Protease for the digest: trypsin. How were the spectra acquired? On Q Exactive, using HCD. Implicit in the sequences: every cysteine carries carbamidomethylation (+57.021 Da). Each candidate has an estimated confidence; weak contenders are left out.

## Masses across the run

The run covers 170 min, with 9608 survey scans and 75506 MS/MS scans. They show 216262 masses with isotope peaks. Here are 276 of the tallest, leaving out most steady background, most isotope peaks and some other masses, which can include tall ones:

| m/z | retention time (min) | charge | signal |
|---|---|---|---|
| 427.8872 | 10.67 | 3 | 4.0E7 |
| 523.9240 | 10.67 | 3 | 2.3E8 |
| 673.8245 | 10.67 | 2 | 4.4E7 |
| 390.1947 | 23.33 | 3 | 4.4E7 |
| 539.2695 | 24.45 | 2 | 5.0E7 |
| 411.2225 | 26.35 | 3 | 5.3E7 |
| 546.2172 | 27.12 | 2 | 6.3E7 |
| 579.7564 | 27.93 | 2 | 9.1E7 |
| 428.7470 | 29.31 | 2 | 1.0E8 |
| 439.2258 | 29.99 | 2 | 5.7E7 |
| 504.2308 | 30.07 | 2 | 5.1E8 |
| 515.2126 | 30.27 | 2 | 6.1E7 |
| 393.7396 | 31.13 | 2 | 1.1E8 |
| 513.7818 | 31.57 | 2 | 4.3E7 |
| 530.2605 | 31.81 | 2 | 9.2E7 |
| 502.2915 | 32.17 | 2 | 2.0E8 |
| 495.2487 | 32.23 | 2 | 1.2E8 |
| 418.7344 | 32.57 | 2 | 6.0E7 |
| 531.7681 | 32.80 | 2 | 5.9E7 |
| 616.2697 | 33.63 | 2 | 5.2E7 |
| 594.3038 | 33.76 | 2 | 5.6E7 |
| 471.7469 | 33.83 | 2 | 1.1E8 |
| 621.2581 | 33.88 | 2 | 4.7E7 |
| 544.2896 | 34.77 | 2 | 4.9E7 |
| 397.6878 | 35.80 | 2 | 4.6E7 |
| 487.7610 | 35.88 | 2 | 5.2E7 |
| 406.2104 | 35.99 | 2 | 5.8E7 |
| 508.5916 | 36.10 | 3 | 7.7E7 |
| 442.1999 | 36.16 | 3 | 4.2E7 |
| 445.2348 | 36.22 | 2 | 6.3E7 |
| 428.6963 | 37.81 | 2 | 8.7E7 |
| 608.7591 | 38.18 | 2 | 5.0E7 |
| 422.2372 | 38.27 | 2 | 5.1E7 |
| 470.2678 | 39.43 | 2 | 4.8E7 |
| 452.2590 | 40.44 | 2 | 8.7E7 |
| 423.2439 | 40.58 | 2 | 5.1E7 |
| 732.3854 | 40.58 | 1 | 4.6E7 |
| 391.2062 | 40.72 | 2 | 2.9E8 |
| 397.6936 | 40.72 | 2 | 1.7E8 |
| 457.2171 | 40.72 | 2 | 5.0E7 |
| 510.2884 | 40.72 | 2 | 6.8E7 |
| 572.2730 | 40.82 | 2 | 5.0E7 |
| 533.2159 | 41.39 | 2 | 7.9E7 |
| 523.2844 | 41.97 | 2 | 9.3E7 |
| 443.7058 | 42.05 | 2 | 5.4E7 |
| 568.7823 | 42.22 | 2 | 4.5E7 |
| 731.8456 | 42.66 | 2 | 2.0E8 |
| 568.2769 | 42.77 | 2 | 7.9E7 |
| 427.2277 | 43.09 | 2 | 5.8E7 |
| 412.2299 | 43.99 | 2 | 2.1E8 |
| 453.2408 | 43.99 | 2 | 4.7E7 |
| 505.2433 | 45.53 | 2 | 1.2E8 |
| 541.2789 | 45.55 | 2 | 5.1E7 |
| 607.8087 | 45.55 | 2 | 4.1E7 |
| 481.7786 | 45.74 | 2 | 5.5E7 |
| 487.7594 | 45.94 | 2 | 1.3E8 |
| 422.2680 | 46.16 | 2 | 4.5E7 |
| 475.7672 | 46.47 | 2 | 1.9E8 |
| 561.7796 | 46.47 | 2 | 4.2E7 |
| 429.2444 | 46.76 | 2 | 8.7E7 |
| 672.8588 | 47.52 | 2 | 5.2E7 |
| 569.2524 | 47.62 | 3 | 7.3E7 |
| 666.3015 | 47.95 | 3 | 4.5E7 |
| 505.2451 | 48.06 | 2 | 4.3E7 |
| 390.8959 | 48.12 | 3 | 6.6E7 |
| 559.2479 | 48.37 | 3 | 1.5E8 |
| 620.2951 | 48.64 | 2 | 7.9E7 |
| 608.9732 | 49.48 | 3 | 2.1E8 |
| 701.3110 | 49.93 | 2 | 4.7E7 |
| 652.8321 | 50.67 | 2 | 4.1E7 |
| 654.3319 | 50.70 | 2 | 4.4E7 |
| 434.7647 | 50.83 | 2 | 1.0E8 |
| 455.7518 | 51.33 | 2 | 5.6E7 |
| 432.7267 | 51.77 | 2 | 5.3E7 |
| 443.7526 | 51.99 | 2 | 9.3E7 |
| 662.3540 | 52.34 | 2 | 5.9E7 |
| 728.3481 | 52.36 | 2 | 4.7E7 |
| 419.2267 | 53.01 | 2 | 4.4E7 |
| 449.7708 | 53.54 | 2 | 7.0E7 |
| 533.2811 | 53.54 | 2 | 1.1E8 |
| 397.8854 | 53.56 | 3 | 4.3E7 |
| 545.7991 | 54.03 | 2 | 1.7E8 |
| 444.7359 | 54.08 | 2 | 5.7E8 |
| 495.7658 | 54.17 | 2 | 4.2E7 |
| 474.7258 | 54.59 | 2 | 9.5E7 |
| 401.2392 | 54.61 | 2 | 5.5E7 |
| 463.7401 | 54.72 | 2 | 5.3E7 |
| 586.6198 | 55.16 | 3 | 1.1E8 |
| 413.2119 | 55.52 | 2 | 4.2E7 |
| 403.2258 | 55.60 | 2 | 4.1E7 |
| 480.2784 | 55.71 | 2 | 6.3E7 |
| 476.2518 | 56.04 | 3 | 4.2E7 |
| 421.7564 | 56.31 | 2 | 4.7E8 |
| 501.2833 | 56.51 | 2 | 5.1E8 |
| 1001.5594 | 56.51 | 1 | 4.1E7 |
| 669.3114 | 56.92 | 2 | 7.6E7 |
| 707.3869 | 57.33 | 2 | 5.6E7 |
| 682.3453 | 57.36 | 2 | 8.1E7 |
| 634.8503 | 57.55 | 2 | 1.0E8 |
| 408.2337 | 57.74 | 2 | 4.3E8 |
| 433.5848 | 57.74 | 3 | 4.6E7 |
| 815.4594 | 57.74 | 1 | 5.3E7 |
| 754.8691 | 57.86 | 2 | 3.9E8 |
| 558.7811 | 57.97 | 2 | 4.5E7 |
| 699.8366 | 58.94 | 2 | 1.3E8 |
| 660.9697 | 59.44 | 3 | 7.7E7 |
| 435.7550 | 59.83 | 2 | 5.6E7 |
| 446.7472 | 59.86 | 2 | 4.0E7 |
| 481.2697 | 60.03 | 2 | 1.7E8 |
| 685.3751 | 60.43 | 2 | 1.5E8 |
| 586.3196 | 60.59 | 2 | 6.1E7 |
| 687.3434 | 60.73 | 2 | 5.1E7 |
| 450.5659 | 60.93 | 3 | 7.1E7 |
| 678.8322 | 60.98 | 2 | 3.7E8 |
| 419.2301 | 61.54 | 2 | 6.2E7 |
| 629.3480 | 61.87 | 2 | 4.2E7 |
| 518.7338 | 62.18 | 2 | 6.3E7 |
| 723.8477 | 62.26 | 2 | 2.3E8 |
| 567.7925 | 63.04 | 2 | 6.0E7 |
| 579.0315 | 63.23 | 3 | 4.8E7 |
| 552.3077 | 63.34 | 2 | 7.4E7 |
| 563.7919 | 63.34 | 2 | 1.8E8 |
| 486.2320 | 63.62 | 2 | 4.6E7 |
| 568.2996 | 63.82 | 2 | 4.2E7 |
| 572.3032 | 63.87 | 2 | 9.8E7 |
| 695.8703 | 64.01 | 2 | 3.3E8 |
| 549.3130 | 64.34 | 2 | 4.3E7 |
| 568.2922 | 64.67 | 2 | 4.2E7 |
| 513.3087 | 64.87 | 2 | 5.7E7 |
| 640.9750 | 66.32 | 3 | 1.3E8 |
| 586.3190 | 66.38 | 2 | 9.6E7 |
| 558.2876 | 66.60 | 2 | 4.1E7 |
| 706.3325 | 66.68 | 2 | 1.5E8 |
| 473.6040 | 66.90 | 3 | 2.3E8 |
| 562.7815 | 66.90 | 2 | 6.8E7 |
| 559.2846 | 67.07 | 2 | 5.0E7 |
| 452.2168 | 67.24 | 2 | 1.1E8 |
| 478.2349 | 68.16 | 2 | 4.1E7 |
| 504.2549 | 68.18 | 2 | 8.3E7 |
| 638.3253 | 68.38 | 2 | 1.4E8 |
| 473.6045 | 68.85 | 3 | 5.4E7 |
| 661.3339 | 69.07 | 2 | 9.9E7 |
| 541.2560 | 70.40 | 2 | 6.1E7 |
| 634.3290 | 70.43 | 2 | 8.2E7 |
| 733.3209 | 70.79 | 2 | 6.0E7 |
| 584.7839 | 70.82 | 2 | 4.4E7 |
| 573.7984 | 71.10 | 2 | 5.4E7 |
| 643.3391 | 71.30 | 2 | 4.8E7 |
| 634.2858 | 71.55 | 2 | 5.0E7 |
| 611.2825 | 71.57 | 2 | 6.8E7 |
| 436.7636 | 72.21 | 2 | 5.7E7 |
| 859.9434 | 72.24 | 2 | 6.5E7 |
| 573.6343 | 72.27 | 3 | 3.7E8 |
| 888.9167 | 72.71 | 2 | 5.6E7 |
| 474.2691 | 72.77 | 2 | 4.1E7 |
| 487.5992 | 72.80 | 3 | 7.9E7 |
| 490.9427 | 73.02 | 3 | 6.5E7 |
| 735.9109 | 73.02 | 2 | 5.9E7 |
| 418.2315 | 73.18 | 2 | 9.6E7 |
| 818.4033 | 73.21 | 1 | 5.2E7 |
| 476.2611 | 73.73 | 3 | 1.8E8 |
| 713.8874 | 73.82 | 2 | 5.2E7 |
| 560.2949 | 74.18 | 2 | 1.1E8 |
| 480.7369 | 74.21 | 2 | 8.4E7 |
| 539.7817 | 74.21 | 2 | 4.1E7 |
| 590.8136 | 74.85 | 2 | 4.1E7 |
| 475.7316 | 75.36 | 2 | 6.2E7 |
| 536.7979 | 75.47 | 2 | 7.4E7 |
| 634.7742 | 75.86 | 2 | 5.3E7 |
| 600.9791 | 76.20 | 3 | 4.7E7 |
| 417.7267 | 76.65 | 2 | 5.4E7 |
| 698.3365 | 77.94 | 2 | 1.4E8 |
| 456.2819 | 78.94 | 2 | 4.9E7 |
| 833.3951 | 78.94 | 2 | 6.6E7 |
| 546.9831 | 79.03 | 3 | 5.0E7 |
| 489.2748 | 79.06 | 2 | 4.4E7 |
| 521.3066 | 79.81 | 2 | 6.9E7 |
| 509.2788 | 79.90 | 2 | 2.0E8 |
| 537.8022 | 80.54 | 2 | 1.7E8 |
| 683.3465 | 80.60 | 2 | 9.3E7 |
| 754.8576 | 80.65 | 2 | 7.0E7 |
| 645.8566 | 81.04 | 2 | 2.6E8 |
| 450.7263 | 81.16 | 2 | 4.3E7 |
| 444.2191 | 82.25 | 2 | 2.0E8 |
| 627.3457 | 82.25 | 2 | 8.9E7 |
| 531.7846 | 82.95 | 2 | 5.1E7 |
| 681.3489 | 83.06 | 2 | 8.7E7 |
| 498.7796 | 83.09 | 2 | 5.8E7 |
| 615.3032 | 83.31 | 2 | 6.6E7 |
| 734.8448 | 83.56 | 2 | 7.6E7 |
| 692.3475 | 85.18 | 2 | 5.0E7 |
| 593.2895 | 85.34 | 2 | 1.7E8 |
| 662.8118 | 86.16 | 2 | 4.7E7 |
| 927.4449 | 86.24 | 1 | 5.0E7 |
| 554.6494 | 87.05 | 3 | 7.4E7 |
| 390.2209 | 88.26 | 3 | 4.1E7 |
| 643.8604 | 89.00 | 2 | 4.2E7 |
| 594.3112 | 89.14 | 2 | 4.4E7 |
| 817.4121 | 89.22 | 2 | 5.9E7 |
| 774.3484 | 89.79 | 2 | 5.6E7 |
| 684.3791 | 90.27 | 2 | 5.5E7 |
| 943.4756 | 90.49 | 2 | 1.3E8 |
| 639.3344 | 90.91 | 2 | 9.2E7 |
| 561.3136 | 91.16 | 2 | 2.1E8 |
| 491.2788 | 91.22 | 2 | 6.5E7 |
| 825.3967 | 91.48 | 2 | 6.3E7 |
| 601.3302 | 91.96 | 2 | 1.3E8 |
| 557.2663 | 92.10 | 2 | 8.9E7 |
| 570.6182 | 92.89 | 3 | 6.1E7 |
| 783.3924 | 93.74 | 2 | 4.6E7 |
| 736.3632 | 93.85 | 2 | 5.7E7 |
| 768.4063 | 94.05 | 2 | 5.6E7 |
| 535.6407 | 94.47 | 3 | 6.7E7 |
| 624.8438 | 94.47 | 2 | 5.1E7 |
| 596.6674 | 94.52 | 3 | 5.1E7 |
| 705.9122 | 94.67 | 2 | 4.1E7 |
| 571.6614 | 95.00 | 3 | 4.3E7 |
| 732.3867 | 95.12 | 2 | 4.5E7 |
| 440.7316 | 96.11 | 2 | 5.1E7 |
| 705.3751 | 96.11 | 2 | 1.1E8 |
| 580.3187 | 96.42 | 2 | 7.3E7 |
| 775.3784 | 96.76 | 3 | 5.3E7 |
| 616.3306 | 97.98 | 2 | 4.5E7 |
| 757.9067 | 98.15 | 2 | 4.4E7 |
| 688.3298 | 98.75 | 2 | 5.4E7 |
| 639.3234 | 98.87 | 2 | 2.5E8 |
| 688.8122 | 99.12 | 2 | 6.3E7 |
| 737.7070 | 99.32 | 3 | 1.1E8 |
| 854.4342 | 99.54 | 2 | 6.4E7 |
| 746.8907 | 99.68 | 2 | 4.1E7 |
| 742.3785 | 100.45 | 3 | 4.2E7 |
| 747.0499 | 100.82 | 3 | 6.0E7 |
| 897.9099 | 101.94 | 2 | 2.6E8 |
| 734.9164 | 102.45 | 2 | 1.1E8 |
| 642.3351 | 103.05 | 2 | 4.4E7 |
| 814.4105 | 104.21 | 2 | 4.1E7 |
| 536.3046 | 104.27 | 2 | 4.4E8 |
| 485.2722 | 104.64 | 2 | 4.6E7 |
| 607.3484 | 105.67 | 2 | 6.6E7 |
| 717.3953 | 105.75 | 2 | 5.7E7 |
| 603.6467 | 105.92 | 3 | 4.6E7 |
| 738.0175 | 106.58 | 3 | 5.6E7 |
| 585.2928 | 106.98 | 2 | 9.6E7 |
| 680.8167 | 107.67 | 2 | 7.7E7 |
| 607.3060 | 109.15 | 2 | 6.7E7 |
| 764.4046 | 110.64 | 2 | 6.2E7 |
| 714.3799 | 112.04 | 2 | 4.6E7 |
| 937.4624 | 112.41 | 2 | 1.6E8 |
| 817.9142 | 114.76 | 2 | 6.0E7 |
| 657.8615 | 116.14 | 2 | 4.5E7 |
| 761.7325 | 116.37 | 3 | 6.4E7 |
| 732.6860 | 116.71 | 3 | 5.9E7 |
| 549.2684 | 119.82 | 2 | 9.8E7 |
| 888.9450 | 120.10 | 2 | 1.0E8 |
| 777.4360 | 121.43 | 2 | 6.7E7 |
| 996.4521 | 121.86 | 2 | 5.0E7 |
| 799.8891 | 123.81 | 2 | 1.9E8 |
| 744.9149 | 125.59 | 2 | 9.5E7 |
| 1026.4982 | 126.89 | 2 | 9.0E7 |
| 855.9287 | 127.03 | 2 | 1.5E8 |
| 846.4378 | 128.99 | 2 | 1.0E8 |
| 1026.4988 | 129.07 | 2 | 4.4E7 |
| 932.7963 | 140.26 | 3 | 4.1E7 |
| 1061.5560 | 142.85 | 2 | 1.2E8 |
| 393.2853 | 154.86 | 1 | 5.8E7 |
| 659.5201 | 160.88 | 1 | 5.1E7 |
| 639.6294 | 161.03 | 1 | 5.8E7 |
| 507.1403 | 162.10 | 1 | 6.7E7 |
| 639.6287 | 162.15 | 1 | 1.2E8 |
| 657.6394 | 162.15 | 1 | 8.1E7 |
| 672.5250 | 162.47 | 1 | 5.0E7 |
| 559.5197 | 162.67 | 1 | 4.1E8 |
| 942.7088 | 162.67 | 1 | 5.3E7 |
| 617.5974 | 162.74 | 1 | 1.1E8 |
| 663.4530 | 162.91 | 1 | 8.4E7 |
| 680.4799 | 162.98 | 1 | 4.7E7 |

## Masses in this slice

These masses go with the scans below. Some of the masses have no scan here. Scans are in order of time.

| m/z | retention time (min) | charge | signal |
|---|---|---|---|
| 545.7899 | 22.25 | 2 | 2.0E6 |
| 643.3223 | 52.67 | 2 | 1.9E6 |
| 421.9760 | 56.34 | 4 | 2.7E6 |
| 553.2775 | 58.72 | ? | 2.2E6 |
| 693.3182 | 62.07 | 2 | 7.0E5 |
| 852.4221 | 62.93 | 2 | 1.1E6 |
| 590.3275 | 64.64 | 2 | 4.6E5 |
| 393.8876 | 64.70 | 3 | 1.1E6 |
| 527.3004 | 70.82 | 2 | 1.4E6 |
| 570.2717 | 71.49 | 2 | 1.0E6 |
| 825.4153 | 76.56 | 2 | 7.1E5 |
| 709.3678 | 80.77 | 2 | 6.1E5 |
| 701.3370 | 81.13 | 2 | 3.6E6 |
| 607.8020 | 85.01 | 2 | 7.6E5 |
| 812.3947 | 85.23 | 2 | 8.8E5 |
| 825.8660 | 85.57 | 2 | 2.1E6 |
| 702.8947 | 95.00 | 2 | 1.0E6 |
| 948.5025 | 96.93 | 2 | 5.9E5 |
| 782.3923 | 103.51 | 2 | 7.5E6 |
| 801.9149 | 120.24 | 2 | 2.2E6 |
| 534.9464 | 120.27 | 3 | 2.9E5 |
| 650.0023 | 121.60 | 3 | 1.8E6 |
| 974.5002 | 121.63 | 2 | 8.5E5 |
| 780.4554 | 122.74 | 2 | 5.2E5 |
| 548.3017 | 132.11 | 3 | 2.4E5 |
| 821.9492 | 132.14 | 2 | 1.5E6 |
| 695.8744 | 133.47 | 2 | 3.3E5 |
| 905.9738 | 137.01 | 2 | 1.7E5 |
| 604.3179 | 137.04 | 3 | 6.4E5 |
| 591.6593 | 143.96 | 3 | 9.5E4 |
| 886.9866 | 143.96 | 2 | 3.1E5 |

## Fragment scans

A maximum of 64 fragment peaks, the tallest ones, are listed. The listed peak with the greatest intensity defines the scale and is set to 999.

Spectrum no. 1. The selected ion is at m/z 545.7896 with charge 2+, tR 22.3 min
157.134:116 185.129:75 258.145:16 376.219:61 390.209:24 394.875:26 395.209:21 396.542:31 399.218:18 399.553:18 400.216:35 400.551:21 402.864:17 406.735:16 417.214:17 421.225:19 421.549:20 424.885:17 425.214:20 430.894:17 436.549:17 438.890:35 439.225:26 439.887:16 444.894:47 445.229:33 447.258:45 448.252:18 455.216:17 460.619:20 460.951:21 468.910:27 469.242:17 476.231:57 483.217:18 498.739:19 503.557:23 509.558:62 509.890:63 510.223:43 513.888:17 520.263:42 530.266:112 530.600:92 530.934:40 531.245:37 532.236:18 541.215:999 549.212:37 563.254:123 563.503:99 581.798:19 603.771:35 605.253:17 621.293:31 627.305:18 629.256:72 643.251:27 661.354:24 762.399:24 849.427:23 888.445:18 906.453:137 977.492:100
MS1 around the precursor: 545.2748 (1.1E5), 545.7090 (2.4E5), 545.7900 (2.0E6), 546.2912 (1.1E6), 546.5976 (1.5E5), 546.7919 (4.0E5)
Rank 1: IAGSTDVATQK
Probability: 0.99
Other candidates: none found
What each peak is: 157.134 a2, 185.129 b2, 258.145 y2-NH3, 376.219 y3, 425.214 y8²⁺, 447.258 y4, 661.354 y6, 762.399 y7, 849.427 y8, 888.445 y9-H2O, 906.453 y9, 977.492 y10

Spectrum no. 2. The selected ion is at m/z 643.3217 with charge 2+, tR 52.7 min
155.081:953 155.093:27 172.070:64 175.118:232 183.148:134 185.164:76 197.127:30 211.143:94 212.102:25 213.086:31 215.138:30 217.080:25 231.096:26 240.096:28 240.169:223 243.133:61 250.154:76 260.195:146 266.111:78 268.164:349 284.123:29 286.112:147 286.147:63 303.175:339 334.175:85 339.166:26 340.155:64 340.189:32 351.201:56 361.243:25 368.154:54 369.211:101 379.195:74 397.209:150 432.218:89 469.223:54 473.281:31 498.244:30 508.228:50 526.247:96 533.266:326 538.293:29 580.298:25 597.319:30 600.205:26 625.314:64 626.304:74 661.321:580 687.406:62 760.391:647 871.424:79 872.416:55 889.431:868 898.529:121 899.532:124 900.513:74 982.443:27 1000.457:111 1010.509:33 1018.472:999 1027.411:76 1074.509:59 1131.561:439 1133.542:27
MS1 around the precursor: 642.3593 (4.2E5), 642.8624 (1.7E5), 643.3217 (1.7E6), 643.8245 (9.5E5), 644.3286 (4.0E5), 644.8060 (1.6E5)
Rank 1: GPLEEVQTEQR
Probability: 0.99
Other candidates: none found
What each peak is: 155.081 b2, 175.118 y1, 183.148 PL-CO internal, 211.143 PL internal, 213.086 TE-H2O internal, 215.138 LE-CO internal, 231.096 TE internal, 240.169 a3, 243.133 LE internal, 250.154 b3-H2O, 268.164 b3, 286.147 y2-NH3, 303.175 y2, 369.211 a4, 379.195 b4-H2O, 397.209 b4, 432.218 y3, 469.223 PLEE internal, 526.247 b5, 533.266 y4, 597.319 a6, 625.314 b6, 661.321 y5, 760.391 y6, 871.424 y7-H2O, 889.431 y7, 1000.457 y8-H2O, 1018.472 y8, 1131.561 y9

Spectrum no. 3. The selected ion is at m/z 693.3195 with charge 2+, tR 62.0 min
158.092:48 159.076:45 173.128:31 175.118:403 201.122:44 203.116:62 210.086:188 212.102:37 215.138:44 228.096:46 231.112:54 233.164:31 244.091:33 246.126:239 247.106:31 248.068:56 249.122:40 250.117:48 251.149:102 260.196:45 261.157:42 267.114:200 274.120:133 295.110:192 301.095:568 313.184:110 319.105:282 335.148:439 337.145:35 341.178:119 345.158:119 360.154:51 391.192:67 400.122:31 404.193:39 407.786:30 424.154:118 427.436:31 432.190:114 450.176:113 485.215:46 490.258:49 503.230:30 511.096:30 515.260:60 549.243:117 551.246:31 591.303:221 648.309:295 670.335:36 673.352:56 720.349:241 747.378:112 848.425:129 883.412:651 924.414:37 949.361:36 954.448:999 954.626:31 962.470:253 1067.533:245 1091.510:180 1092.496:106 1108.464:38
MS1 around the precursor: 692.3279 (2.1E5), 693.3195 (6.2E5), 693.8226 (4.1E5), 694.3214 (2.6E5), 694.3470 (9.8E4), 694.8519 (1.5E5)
Rank 1: ASCIAYETVTDR
Probability: 0.99
Other candidates: none found
What each peak is: 158.092 y1-NH3, 159.076 b2, 173.128 TV-CO internal, 175.118 y1, 201.122 TV internal, 246.126 CI-CO internal, 248.068 SC internal, 274.120 CI internal, 301.095 b3-H2O, 319.105 b3, 345.158 CIA internal, 391.192 y3, 404.193 a4, 432.190 b4, 485.215 b5-H2O, 490.258 y4, 503.230 b5, 591.303 y5, 720.349 y6, 883.412 y7, 954.448 y8, 1067.533 y9

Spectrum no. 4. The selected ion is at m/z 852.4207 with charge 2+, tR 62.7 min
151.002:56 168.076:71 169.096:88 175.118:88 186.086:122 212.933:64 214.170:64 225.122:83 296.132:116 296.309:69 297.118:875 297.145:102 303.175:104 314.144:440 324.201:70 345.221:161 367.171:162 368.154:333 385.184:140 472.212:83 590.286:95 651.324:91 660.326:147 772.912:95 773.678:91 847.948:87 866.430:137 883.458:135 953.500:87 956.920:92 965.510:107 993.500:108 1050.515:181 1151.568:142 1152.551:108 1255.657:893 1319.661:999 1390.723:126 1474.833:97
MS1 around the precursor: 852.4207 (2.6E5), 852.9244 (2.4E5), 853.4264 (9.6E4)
Rank 1: QGQAPATGTM[Oxidation]GTLEGLR
Probability: 0.99
Other candidates: none found
What each peak is: 168.076 b2-H2O, 169.096 AP internal, 175.118 y1, 186.086 b2, 296.132 b3-H2O, 297.118 b3-NH3, 314.144 b3, 345.221 y3, 367.171 b4-H2O, 368.154 b4-NH3, 385.184 b4, 651.324 y13-H2O²⁺, 660.326 y13²⁺, 993.500 y9, 1050.515 y10, 1151.568 y11, 1255.657 y13-CH4SO, 1319.661 y13, 1390.723 y14

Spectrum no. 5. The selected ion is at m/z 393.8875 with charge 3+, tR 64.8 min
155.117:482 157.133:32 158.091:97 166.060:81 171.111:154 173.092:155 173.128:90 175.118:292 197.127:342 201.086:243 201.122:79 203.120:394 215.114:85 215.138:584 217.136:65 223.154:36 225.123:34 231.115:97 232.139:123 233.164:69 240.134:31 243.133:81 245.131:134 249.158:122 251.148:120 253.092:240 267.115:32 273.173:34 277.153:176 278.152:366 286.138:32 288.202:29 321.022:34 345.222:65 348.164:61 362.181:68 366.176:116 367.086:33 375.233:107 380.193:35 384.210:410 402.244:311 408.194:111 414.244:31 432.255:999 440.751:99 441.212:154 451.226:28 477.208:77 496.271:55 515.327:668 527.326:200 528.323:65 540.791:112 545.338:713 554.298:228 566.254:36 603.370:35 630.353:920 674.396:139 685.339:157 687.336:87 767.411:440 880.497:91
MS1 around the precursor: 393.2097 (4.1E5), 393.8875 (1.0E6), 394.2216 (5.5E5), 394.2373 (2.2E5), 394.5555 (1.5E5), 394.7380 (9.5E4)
Rank 1: VAEIHDLGIGR
Probability: 0.99
Other candidates: none found
What each peak is: 158.091 y1-NH3, 171.111 b2, 175.118 y1, 215.114 y2-NH3, 232.139 y2, 286.138 DLG internal, 345.222 y3, 362.181 EIH-H2O internal, 366.176 IHD internal, 380.193 EIH internal, 384.210 y7²⁺, 402.244 y4, 440.751 y8²⁺, 451.226 AEIH internal, 496.271 y9-H2O²⁺, 515.327 y5, 540.791 y10²⁺, 630.353 y6, 767.411 y7, 880.497 y8

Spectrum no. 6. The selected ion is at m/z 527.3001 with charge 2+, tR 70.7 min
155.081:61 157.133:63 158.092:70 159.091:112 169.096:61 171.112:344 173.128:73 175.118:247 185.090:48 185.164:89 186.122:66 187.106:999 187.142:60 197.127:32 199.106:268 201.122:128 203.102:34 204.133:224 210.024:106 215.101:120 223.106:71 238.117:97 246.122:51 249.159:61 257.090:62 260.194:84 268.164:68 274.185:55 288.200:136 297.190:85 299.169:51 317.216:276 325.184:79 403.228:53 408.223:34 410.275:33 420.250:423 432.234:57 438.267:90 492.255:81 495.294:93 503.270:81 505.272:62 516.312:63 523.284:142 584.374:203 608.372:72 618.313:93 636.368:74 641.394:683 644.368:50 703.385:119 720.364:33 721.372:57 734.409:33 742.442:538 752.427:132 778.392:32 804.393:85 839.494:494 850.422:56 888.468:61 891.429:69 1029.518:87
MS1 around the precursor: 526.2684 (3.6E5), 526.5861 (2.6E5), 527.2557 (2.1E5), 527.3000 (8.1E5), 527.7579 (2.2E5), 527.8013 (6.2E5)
Rank 1: DVPTGPGILGK
Probability: 0.99
Other candidates: none found
What each peak is: 155.081 GP internal, 171.112 GI internal, 186.122 y2-H2O, 187.106 a2, 197.127 VP internal, 199.106 PT internal, 204.133 y2, 215.101 b2, 268.164 PGI internal, 317.216 y3, 325.184 GPGI internal, 420.250 y9²⁺, 438.267 PGILG internal, 523.284 PTGPGI internal, 584.374 y6, 641.394 y7, 742.442 y8, 839.494 y9

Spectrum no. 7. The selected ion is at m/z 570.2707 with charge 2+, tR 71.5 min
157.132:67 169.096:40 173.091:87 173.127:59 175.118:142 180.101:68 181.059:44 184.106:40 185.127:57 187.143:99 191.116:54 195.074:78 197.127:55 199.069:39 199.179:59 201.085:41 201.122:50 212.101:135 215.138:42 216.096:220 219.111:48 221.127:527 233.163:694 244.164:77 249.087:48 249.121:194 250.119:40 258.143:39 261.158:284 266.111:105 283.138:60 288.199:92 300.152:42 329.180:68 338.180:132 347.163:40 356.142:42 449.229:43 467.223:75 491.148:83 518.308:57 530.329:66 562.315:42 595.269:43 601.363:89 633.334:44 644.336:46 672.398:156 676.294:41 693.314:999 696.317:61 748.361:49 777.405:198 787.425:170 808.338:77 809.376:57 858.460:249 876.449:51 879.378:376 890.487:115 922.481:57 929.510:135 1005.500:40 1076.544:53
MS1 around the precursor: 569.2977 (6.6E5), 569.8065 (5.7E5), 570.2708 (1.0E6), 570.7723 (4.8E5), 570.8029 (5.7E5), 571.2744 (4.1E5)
Rank 1: FLADPEEYR
Probability: 0.99
Other candidates: none found
What each peak is: 175.118 y1, 233.163 a2, 261.158 b2, 300.152 LAD internal, 338.180 y2, 347.163 y5²⁺, 356.142 PEE internal, 467.223 y3, 676.294 y5-NH3, 693.314 y5, 808.338 y6, 879.378 y7

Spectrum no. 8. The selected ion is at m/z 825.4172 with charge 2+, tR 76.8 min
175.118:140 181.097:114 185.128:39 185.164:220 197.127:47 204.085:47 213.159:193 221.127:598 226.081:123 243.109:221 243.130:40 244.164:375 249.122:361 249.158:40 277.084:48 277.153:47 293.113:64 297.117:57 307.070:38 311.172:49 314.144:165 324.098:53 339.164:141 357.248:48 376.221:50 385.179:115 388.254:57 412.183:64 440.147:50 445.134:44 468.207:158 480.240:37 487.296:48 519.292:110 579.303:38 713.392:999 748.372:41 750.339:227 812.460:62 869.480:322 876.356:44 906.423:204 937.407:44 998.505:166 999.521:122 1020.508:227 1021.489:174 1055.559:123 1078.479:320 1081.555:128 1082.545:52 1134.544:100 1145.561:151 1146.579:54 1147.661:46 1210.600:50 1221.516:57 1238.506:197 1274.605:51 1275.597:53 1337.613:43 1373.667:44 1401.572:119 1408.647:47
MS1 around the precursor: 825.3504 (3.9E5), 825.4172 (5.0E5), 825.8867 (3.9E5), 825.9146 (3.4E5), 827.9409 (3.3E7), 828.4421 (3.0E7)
Rank 1: VLYEM[Oxidation]EGVPEQIAR
Probability: 0.99
Other candidates: none found
What each peak is: 175.118 y1, 185.164 a2, 213.159 b2, 376.221 b3, 440.147 YEM[Oxidation] internal, 487.296 y4, 713.392 y6, 812.460 y7, 869.480 y8, 1081.555 y10-CH4SO, 1145.561 y10, 1210.600 y11-CH4SO, 1274.605 y11, 1373.667 y12-CH4SO

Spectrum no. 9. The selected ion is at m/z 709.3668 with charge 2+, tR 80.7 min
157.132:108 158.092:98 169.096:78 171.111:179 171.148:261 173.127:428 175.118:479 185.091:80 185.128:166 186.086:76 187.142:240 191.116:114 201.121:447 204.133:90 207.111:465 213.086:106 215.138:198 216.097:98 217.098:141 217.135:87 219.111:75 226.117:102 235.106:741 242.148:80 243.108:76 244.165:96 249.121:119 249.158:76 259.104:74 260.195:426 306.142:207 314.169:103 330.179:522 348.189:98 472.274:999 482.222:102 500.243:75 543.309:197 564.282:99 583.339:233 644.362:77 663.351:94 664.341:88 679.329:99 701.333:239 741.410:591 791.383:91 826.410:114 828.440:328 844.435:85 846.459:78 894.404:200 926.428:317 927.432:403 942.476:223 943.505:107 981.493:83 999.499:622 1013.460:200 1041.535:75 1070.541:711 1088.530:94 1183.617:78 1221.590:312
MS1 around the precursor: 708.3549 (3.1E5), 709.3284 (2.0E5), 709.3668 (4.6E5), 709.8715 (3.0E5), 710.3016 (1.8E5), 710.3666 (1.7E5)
Rank 1: FSIAGNSPTAPDLK
Probability: 0.99
Other candidates: none found
What each peak is: 157.132 IA-CO internal, 169.096 AP internal, 173.127 SI-CO internal, 185.091 SP internal, 185.128 IA internal, 201.121 SI internal, 207.111 a2, 213.086 PD internal, 217.098 b2-H2O, 235.106 b2, 242.148 IAG internal, 243.108 AGN internal, 259.104 GNS internal, 260.195 y2, 330.179 b3-H2O, 348.189 b3, 472.274 y4, 482.222 PTAPD internal, 543.309 y5, 644.362 y6, 741.410 y7, 828.440 y8, 942.476 y9, 981.493 y10-H2O, 999.499 y10, 1070.541 y11, 1183.617 y12

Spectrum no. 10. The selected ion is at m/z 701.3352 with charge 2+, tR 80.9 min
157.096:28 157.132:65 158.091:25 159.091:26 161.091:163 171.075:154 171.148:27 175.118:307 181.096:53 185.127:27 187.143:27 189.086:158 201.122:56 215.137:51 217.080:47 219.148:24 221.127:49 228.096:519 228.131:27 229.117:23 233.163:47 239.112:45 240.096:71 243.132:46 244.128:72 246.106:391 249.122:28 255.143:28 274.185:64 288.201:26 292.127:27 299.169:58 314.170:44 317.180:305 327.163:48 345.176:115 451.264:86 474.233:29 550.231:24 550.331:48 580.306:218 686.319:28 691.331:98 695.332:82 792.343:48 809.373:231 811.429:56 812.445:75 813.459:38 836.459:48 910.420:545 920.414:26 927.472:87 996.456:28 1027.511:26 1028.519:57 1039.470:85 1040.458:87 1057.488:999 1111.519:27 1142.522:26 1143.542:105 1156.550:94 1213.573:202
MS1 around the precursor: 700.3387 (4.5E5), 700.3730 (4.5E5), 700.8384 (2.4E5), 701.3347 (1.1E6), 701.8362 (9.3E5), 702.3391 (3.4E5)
Rank 1: TSGVFTNDEYLR
Probability: 0.99
Other candidates: none found
What each peak is: 157.096 GV internal, 158.091 y1-NH3, 161.091 a2, 171.075 b2-H2O, 175.118 y1, 189.086 b2, 221.127 FT-CO internal, 228.096 b3-H2O, 244.128 SGV internal, 246.106 b3, 249.122 FT internal, 288.201 y2, 317.180 a4, 327.163 b4-H2O, 345.176 b4, 451.264 y3, 474.233 b5-H2O, 580.306 y4, 695.332 y5, 792.343 y6-NH3, 809.373 y6, 910.420 y7, 1039.470 y8-H2O, 1040.458 y8-NH3, 1057.488 y8, 1156.550 y9, 1213.573 y10

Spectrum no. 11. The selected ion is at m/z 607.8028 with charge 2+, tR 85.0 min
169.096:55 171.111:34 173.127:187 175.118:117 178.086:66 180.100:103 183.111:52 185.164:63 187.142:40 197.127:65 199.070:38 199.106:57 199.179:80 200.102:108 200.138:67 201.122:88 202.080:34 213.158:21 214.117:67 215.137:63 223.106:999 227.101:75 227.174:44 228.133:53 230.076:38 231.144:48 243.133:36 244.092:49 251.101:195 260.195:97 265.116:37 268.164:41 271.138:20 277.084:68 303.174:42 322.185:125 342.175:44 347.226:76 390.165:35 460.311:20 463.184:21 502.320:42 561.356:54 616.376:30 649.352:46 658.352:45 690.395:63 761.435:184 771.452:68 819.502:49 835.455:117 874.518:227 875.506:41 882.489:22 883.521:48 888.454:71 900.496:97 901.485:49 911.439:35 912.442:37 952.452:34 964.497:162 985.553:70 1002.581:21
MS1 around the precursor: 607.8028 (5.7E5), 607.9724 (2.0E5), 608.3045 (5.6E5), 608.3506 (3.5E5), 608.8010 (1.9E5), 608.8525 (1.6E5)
Rank 1: SYESVM[Oxidation]ELIK
Probability: 0.98
Other candidates: none found
What each peak is: 223.106 a2, 251.101 b2, 260.195 y2, 390.165 M[Oxidation]EL internal, 463.184 ESVM[Oxidation] internal, 502.320 y4, 649.352 y5, 771.452 y7-CH4SO, 835.455 y7, 900.496 y8-CH4SO, 964.497 y8

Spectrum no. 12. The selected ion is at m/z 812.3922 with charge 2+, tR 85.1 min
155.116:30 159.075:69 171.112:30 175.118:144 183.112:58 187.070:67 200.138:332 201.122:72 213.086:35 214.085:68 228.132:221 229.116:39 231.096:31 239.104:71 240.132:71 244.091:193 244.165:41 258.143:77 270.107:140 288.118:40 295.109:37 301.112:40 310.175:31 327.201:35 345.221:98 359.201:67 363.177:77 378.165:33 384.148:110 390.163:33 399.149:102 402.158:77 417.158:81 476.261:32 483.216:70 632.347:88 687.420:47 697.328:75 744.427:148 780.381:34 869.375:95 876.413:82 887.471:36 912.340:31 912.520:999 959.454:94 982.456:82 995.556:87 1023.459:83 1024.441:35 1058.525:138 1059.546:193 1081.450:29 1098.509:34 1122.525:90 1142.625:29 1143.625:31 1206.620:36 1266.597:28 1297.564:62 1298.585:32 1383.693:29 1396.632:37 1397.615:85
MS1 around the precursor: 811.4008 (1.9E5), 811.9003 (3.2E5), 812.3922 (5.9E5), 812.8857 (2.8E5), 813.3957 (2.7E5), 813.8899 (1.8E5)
Rank 1: DATEFM[Oxidation]PAGGTAIGIR at M+1
Probability: 0.90
Other candidates: none found
What each peak is: 159.075 a2, 175.118 y1, 187.070 b2, 270.107 b3-H2O, 288.118 b3, 345.221 y3, 378.165 TEF internal, 399.149 b4-H2O, 417.158 b4, 744.427 y8, 912.520 y10, 995.556 y11-CH4SO, 1059.546 y11, 1142.625 y12-CH4SO, 1143.625 y12-CH4SO 13C, 1206.620 y12

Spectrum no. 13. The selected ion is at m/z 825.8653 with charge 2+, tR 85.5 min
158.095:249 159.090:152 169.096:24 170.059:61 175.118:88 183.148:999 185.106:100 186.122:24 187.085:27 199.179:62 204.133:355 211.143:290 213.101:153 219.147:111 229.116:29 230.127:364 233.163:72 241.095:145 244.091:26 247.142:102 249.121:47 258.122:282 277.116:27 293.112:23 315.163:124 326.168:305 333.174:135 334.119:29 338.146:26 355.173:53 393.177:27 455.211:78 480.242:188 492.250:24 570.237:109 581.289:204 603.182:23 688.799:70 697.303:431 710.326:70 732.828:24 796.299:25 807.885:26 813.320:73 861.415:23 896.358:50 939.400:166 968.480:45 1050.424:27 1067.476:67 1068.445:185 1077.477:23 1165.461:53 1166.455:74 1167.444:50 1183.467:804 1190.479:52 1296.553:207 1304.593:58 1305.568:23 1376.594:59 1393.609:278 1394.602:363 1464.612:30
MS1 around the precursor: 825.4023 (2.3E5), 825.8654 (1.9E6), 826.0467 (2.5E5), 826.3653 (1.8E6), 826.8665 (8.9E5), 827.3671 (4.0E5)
Rank 1: WAPIDEDNETFEGK
Probability: 0.99
Other candidates: none found
What each peak is: 159.090 imm. W, 169.096 AP internal, 183.148 PI-CO internal, 186.122 y2-H2O, 204.133 y2, 211.143 PI internal, 229.116 ID internal, 230.127 a2, 244.091 NE internal, 249.121 TF internal, 258.122 b2, 277.116 FE internal, 315.163 y3-H2O, 326.168 PID internal, 333.174 y3, 355.173 b3, 455.211 PIDE internal, 480.242 y4, 570.237 PIDED internal, 581.289 y5, 697.303 y12²⁺, 710.326 y6, 732.828 y13²⁺, 939.400 y8, 1050.424 y9-H2O, 1068.445 y9, 1165.461 y10-H2O, 1166.455 y10-H2O 13C, 1183.467 y10, 1296.553 y11, 1393.609 y12, 1394.602 y12 13C

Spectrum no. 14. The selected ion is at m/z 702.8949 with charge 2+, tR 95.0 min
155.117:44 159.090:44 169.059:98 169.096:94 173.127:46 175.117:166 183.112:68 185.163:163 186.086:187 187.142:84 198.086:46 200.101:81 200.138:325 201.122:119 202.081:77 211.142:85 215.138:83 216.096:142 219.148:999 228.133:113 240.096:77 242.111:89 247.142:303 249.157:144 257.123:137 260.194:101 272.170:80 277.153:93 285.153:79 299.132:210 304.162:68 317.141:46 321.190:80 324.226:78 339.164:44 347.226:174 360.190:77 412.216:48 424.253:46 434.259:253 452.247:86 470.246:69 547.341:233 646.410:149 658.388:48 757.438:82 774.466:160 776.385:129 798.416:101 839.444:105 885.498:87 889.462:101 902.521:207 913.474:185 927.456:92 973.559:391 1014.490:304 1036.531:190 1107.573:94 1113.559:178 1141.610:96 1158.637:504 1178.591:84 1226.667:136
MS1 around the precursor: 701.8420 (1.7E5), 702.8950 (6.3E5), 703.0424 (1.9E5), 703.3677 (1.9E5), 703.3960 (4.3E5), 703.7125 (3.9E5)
Rank 1: FVGQAQQVLSSIK
Probability: 0.99
Other candidates: none found
What each peak is: 173.127 LS-CO internal, 183.112 LS-H2O internal, 186.086 GQ internal, 200.101 QA internal, 200.138 QV-CO internal, 201.122 LS internal, 219.148 a2, 228.133 QV internal, 247.142 b2, 257.123 QQ internal, 260.194 y2, 285.153 VGQ internal, 304.162 b3, 347.226 y3, 434.259 y4, 547.341 y5, 646.410 y6, 757.438 y7-NH3, 774.466 y7, 885.498 y8-NH3, 902.521 y8, 973.559 y9, 1141.610 y11-NH3, 1158.637 y11

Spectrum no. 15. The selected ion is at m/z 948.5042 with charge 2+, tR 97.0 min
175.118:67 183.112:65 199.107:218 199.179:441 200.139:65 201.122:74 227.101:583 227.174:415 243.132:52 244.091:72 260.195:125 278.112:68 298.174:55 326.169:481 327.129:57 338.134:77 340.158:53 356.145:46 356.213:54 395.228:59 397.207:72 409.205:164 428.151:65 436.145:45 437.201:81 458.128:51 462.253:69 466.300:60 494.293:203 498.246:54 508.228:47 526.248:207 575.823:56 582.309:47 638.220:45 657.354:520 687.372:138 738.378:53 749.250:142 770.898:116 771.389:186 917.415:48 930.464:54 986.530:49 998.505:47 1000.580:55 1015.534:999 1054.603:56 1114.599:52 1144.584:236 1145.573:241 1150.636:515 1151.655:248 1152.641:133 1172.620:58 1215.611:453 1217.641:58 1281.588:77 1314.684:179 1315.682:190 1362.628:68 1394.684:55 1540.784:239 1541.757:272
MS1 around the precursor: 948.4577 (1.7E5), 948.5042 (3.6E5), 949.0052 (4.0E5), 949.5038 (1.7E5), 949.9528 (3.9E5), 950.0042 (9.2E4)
Rank 1: ILEPEVAEPNQTLSDLK
Probability: 0.99
Other candidates: none found
What each peak is: 199.179 a2, 227.174 b2, 260.195 y2, 326.169 PEV internal, 338.134 EPE-H2O internal, 340.158 PNQ internal, 356.145 EPE internal, 356.213 b3, 397.207 PEVA internal, 462.253 y4, 526.248 PEVAE internal, 582.309 b5, 770.898 y14²⁺, 998.505 y9-NH3, 1015.534 y9, 1144.584 y10, 1215.611 y11, 1314.684 y12, 1315.682 y12 13C, 1540.784 y14

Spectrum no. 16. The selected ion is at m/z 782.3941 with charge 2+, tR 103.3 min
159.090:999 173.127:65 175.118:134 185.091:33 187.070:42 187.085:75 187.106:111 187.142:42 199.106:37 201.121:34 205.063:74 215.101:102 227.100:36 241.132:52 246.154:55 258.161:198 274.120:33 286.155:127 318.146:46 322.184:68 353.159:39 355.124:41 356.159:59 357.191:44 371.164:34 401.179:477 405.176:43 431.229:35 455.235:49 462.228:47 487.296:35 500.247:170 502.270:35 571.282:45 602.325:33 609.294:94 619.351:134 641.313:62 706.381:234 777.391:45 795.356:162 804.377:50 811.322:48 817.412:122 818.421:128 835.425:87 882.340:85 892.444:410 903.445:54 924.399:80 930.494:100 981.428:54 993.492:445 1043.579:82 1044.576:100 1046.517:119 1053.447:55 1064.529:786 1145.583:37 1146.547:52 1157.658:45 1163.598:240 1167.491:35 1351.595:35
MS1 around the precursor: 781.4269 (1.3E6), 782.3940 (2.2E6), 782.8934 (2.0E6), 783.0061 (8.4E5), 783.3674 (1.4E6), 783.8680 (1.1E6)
Rank 1: DVWVATGESPTVFR
Probability: 0.99
Other candidates: none found
What each peak is: 159.090 imm. W, 173.127 TV-CO internal, 175.118 y1, 185.091 SP internal, 187.070 GE internal, 187.106 a2, 199.106 PT internal, 201.121 TV internal, 215.101 b2, 258.161 VW-CO internal, 286.155 VW internal, 322.184 y2, 357.191 WVA internal, 401.179 b3, 500.247 b4, 571.282 b5, 602.325 y5-NH3, 619.351 y5, 706.381 y6, 817.412 y7-H2O, 818.421 y7-H2O 13C, 835.425 y7, 892.444 y8, 993.492 y9, 1046.517 y10-H2O, 1064.529 y10, 1145.583 y11-H2O, 1163.598 y11
Further peaks fit a co-eluting peptide: AFVHWYVGEGM[Oxidation]EEGEFSEAR (3+, m/z 782.67): 246.154 y2, 455.235 b4, 462.228 y4, 609.294 y5, 641.313 b5, 795.356 y7, 804.377 b6, 903.445 b7, 924.399 y8, 1053.447 y9

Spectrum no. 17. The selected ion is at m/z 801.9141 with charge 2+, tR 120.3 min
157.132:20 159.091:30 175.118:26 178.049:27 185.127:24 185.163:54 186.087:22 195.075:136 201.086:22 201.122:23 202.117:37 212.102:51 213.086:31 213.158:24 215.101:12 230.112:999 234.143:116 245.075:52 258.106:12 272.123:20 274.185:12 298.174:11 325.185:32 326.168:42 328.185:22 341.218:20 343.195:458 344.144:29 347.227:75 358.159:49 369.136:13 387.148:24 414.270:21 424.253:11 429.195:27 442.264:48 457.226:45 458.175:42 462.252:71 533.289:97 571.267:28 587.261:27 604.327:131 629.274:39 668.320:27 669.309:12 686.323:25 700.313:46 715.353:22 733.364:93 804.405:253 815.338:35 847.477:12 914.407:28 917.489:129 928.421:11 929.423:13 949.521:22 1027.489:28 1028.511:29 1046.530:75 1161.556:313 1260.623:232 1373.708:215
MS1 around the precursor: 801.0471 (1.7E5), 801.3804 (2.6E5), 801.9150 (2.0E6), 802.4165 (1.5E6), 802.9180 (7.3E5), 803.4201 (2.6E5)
Rank 1: TQLVDEIAEAADISK
Probability: 0.99
Other candidates: none found
What each peak is: 157.132 IA-CO internal, 185.127 IA internal, 185.163 LV-CO internal, 201.086 AE internal, 201.122 IS internal, 202.117 a2, 212.102 b2-H2O, 213.086 b2-NH3, 213.158 LV internal, 215.101 VD internal, 230.112 b2, 234.143 y2, 245.075 DE internal, 258.106 AAD internal, 272.123 AEA internal, 325.185 b3-H2O, 326.168 b3-NH3, 328.185 LVD internal, 341.218 QLV internal, 343.195 b3, 344.144 VDE internal, 347.227 y3, 358.159 DEI internal, 387.148 EAAD internal, 414.270 a4, 424.253 b4-H2O, 429.195 DEIA internal, 442.264 b4, 457.226 LVDE internal, 462.252 y4, 533.289 y5, 604.327 y6, 668.320 b6-H2O, 669.309 b6-NH3, 715.353 y7-H2O, 733.364 y7, 804.405 y8, 917.489 y9, 1028.511 y10-H2O, 1046.530 y10, 1161.556 y11, 1260.623 y12, 1373.708 y13

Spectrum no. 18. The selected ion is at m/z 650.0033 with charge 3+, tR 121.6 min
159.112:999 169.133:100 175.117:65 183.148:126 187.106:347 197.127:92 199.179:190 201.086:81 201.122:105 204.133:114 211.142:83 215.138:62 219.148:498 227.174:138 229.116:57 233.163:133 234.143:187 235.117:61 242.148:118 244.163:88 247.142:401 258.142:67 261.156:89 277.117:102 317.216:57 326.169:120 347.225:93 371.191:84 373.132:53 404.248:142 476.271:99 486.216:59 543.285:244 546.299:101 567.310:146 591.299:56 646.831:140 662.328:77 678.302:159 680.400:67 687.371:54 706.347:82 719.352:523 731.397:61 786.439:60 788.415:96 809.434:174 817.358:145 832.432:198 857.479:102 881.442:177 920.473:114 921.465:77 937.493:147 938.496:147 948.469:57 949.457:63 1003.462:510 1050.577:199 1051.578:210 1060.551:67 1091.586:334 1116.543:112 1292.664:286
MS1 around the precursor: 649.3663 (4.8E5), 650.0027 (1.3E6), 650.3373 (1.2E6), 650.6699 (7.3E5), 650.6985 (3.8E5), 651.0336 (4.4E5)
Rank 1: SVADSPVPIDIIGADELSK with a sodium ion in place of a proton (+21.982 Da) (unlocalised)
Probability: 0.90
Other candidates: none found
What each peak is: 159.112 a2, 169.133 PV-CO internal, 183.148 PI-CO internal, 187.106 b2, 197.127 PV internal, 199.179 II-CO internal, 201.122 LS internal, 211.142 PI internal, 227.174 II internal, 234.143 y2, 242.148 IGA internal, 258.142 b3, 347.225 y3, 373.132 GADE internal, 476.271 y4, 591.299 y5, 646.831 y12²⁺, 662.328 y6, 687.371 y13-H2O²⁺, 719.352 y7, 788.415 y15²⁺, 832.432 y8, 881.442 y17²⁺, 1003.462 b10, 1116.543 b11, 1292.664 y12

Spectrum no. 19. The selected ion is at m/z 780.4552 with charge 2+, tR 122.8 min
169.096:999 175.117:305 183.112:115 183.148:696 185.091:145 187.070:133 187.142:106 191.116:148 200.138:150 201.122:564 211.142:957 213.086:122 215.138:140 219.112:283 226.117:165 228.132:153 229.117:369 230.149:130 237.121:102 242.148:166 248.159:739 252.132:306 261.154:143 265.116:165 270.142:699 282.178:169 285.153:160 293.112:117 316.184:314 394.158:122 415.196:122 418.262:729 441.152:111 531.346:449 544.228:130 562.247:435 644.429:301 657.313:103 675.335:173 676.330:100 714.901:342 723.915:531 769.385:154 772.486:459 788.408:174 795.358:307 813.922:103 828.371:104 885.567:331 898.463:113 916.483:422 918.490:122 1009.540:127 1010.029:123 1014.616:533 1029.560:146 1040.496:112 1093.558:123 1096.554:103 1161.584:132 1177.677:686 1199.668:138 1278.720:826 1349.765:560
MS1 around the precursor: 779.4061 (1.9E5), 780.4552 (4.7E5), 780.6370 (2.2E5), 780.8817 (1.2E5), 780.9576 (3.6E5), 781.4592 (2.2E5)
Rank 1: IPATYEIQLLGITK
Probability: 0.99
Other candidates: none found
What each peak is: 169.096 PA internal, 183.148 a2, 187.142 IT-CO internal, 211.142 b2, 215.138 IT internal, 230.149 y2-H2O, 237.121 TY-CO internal, 242.148 IQ internal, 248.159 y2, 252.132 PAT-H2O internal, 265.116 TY internal, 270.142 PAT internal, 282.178 b3, 293.112 YE internal, 394.158 TYE internal, 418.262 y4, 531.346 y5, 562.247 PATYE internal, 644.429 y6, 657.313 b6-H2O, 675.335 b6, 714.901 y13-H2O²⁺, 723.915 y13²⁺, 772.486 y7, 788.408 b7, 885.567 y8, 898.463 b8-H2O, 916.483 b8, 1014.616 y9, 1029.560 b9, 1177.677 y10, 1199.668 b11, 1278.720 y11, 1349.765 y12

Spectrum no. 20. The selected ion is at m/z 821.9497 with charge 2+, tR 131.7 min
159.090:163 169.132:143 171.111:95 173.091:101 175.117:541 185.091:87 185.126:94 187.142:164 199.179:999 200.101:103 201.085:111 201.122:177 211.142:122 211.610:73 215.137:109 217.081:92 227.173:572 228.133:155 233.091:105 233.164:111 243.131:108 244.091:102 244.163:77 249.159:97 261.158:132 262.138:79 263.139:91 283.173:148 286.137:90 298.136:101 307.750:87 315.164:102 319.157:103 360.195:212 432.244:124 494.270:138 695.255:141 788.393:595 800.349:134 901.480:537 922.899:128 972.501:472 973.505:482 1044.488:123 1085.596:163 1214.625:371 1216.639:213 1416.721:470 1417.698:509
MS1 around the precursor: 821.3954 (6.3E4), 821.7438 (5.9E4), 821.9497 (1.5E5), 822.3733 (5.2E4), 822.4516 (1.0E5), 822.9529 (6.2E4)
Rank 1: VAGSLEIALAALNEDR at M+1
Probability: 0.99
Other candidates: none found
What each peak is: 171.111 b2, 175.117 y1, 228.133 b3, 315.164 b4, 788.393 y7, 901.480 y8, 972.501 y9, 973.505 y9 13C, 1085.596 y10, 1214.625 y11

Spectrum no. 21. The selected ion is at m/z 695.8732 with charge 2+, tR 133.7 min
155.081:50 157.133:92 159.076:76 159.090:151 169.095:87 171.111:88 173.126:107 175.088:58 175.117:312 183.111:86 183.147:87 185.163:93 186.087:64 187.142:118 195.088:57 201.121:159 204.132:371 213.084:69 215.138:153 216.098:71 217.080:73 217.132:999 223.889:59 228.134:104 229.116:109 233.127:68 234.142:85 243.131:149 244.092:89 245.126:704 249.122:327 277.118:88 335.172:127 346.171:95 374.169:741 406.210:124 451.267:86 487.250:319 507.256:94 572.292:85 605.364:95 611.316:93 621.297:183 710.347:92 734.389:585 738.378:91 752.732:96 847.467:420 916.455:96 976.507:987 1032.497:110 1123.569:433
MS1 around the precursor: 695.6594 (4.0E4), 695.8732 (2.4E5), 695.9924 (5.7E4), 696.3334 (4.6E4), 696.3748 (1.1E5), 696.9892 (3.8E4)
Rank 1: GLPFEIINTAMGK
Probability: 0.99
Other candidates: none found
What each peak is: 171.111 b2, 204.132 y2, 335.172 y3, 374.169 PFE internal, 406.210 y4, 487.250 LPFE internal, 507.256 y5, 621.297 y6, 847.467 y8, 976.507 y9, 1123.569 y10

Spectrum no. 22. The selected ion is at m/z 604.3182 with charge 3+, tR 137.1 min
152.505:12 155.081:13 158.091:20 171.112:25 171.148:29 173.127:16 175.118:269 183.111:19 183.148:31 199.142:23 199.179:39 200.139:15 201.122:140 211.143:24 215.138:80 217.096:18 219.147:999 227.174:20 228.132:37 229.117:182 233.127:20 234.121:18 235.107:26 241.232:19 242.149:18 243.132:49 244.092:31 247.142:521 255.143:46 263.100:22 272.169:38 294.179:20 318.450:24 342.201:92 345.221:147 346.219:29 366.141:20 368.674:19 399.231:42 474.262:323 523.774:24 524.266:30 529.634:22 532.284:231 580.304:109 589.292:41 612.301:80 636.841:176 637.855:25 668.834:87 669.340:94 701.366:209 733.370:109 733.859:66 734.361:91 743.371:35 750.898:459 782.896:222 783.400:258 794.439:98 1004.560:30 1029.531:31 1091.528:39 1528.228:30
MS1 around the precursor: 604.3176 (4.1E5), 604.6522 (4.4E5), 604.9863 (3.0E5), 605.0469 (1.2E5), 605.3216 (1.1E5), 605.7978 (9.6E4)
Rank 1: FVVELIAPIAM[Oxidation]DEGLR with a sodium ion in place of a proton (+21.982 Da) (unlocalised)
Probability: 0.90
Other candidates: none found
What each peak is: 158.091 y1-NH3, 171.112 GL internal, 171.148 VV-CO internal, 175.118 y1, 183.148 PI-CO internal, 199.142 VV internal, 199.179 LI-CO internal, 211.143 PI internal, 219.147 a2, 227.174 LI internal, 247.142 b2, 345.221 y3, 346.219 b3, 368.674 y6²⁺, 474.262 y4, 589.292 y5, 701.366 y13-CH4SO²⁺, 733.370 y13²⁺, 750.898 y14-CH4SO²⁺, 782.896 y14²⁺, 783.400 y14²⁺ 13C, 794.439 b7, 1004.560 b9

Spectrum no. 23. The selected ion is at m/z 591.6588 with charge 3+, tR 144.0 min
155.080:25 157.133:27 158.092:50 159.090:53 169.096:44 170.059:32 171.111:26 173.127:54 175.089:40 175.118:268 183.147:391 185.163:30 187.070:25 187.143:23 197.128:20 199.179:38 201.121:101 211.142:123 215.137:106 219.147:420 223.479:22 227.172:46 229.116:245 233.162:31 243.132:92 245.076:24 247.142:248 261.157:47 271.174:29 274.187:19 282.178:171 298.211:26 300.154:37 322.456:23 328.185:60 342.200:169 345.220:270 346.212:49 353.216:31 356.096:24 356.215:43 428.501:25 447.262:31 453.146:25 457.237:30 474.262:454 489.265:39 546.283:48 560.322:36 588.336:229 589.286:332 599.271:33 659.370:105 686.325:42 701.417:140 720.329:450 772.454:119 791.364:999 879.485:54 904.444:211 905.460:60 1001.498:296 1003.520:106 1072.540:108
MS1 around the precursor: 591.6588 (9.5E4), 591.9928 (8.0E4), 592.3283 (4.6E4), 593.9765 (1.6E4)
Against scan 22, this peptide measures about 37.98 Da lighter. Shared peaks include that scan's b2, b3, y1, y3, y4 and y5.
Rank 1: FVVELIAPIAMDEGLR
Probability: 0.99
Other candidates: none found
What each peak is: 158.092 y1-NH3, 169.096 AP internal, 171.111 GL internal, 175.118 y1, 183.147 PI-CO internal, 187.070 EG internal, 199.179 LI-CO internal, 201.121 VE-CO internal, 211.142 PI internal, 215.137 EL-CO internal, 219.147 a2, 227.172 LI internal, 229.116 VE internal, 243.132 EL internal, 245.076 DE internal, 247.142 b2, 271.174 y2-NH3, 282.178 IAP internal, 298.211 LIA internal, 300.154 EGL internal, 328.185 VVE internal, 342.200 VEL internal, 345.220 y3, 346.212 b3, 353.216 APIA internal, 356.215 ELI internal, 457.237 b4-H2O, 474.262 y4, 588.336 b5, 589.286 y5, 701.417 b6, 720.329 y6, 772.454 b7, 791.364 y7, 904.444 y8, 1001.498 y9, 1072.540 y10

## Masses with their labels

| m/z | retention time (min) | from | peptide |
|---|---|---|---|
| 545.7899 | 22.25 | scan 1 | IAGSTDVATQK |
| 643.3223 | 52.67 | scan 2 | GPLEEVQTEQR |
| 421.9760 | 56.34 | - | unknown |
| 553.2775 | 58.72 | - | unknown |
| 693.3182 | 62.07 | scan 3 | ASCIAYETVTDR |
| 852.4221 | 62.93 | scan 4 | QGQAPATGTM[Oxidation]GTLEGLR |
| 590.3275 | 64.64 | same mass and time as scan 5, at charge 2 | VAEIHDLGIGR |
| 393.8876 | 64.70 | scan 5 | VAEIHDLGIGR |
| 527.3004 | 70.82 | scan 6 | DVPTGPGILGK |
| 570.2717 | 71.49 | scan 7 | FLADPEEYR |
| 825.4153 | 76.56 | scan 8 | VLYEM[Oxidation]EGVPEQIAR |
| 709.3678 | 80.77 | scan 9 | FSIAGNSPTAPDLK |
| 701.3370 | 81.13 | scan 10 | TSGVFTNDEYLR |
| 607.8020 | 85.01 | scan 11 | SYESVM[Oxidation]ELIK |
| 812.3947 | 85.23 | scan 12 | DATEFM[Oxidation]PAGGTAIGIR at M+1 |
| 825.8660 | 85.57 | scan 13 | WAPIDEDNETFEGK |
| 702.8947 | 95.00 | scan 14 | FVGQAQQVLSSIK |
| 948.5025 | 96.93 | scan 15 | ILEPEVAEPNQTLSDLK |
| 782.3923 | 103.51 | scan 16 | DVWVATGESPTVFR |
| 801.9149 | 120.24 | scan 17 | TQLVDEIAEAADISK |
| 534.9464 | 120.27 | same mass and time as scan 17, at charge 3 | TQLVDEIAEAADISK |
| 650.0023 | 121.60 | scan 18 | SVADSPVPIDIIGADELSK with a sodium ion in place of a proton (+21.982 Da) (unlocalised) |
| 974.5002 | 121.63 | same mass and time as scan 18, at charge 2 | SVADSPVPIDIIGADELSK + a sodium ion in place of a proton (+21.982 Da) (site open) |
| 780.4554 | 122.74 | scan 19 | IPATYEIQLLGITK |
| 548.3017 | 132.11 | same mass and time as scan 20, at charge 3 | VAGSLEIALAALNEDR at M+1 |
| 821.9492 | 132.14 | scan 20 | VAGSLEIALAALNEDR at M+1 |
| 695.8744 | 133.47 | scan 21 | GLPFEIINTAMGK |
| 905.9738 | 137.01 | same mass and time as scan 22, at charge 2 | FVVELIAPIAM[Oxidation]DEGLR + a sodium ion in place of a proton (+21.982 Da) (site open) |
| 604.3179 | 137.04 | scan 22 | FVVELIAPIAM[Oxidation]DEGLR with a sodium ion in place of a proton (+21.982 Da) (unlocalised) |
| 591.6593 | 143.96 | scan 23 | FVVELIAPIAMDEGLR |
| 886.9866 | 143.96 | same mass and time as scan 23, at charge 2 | FVVELIAPIAMDEGLR |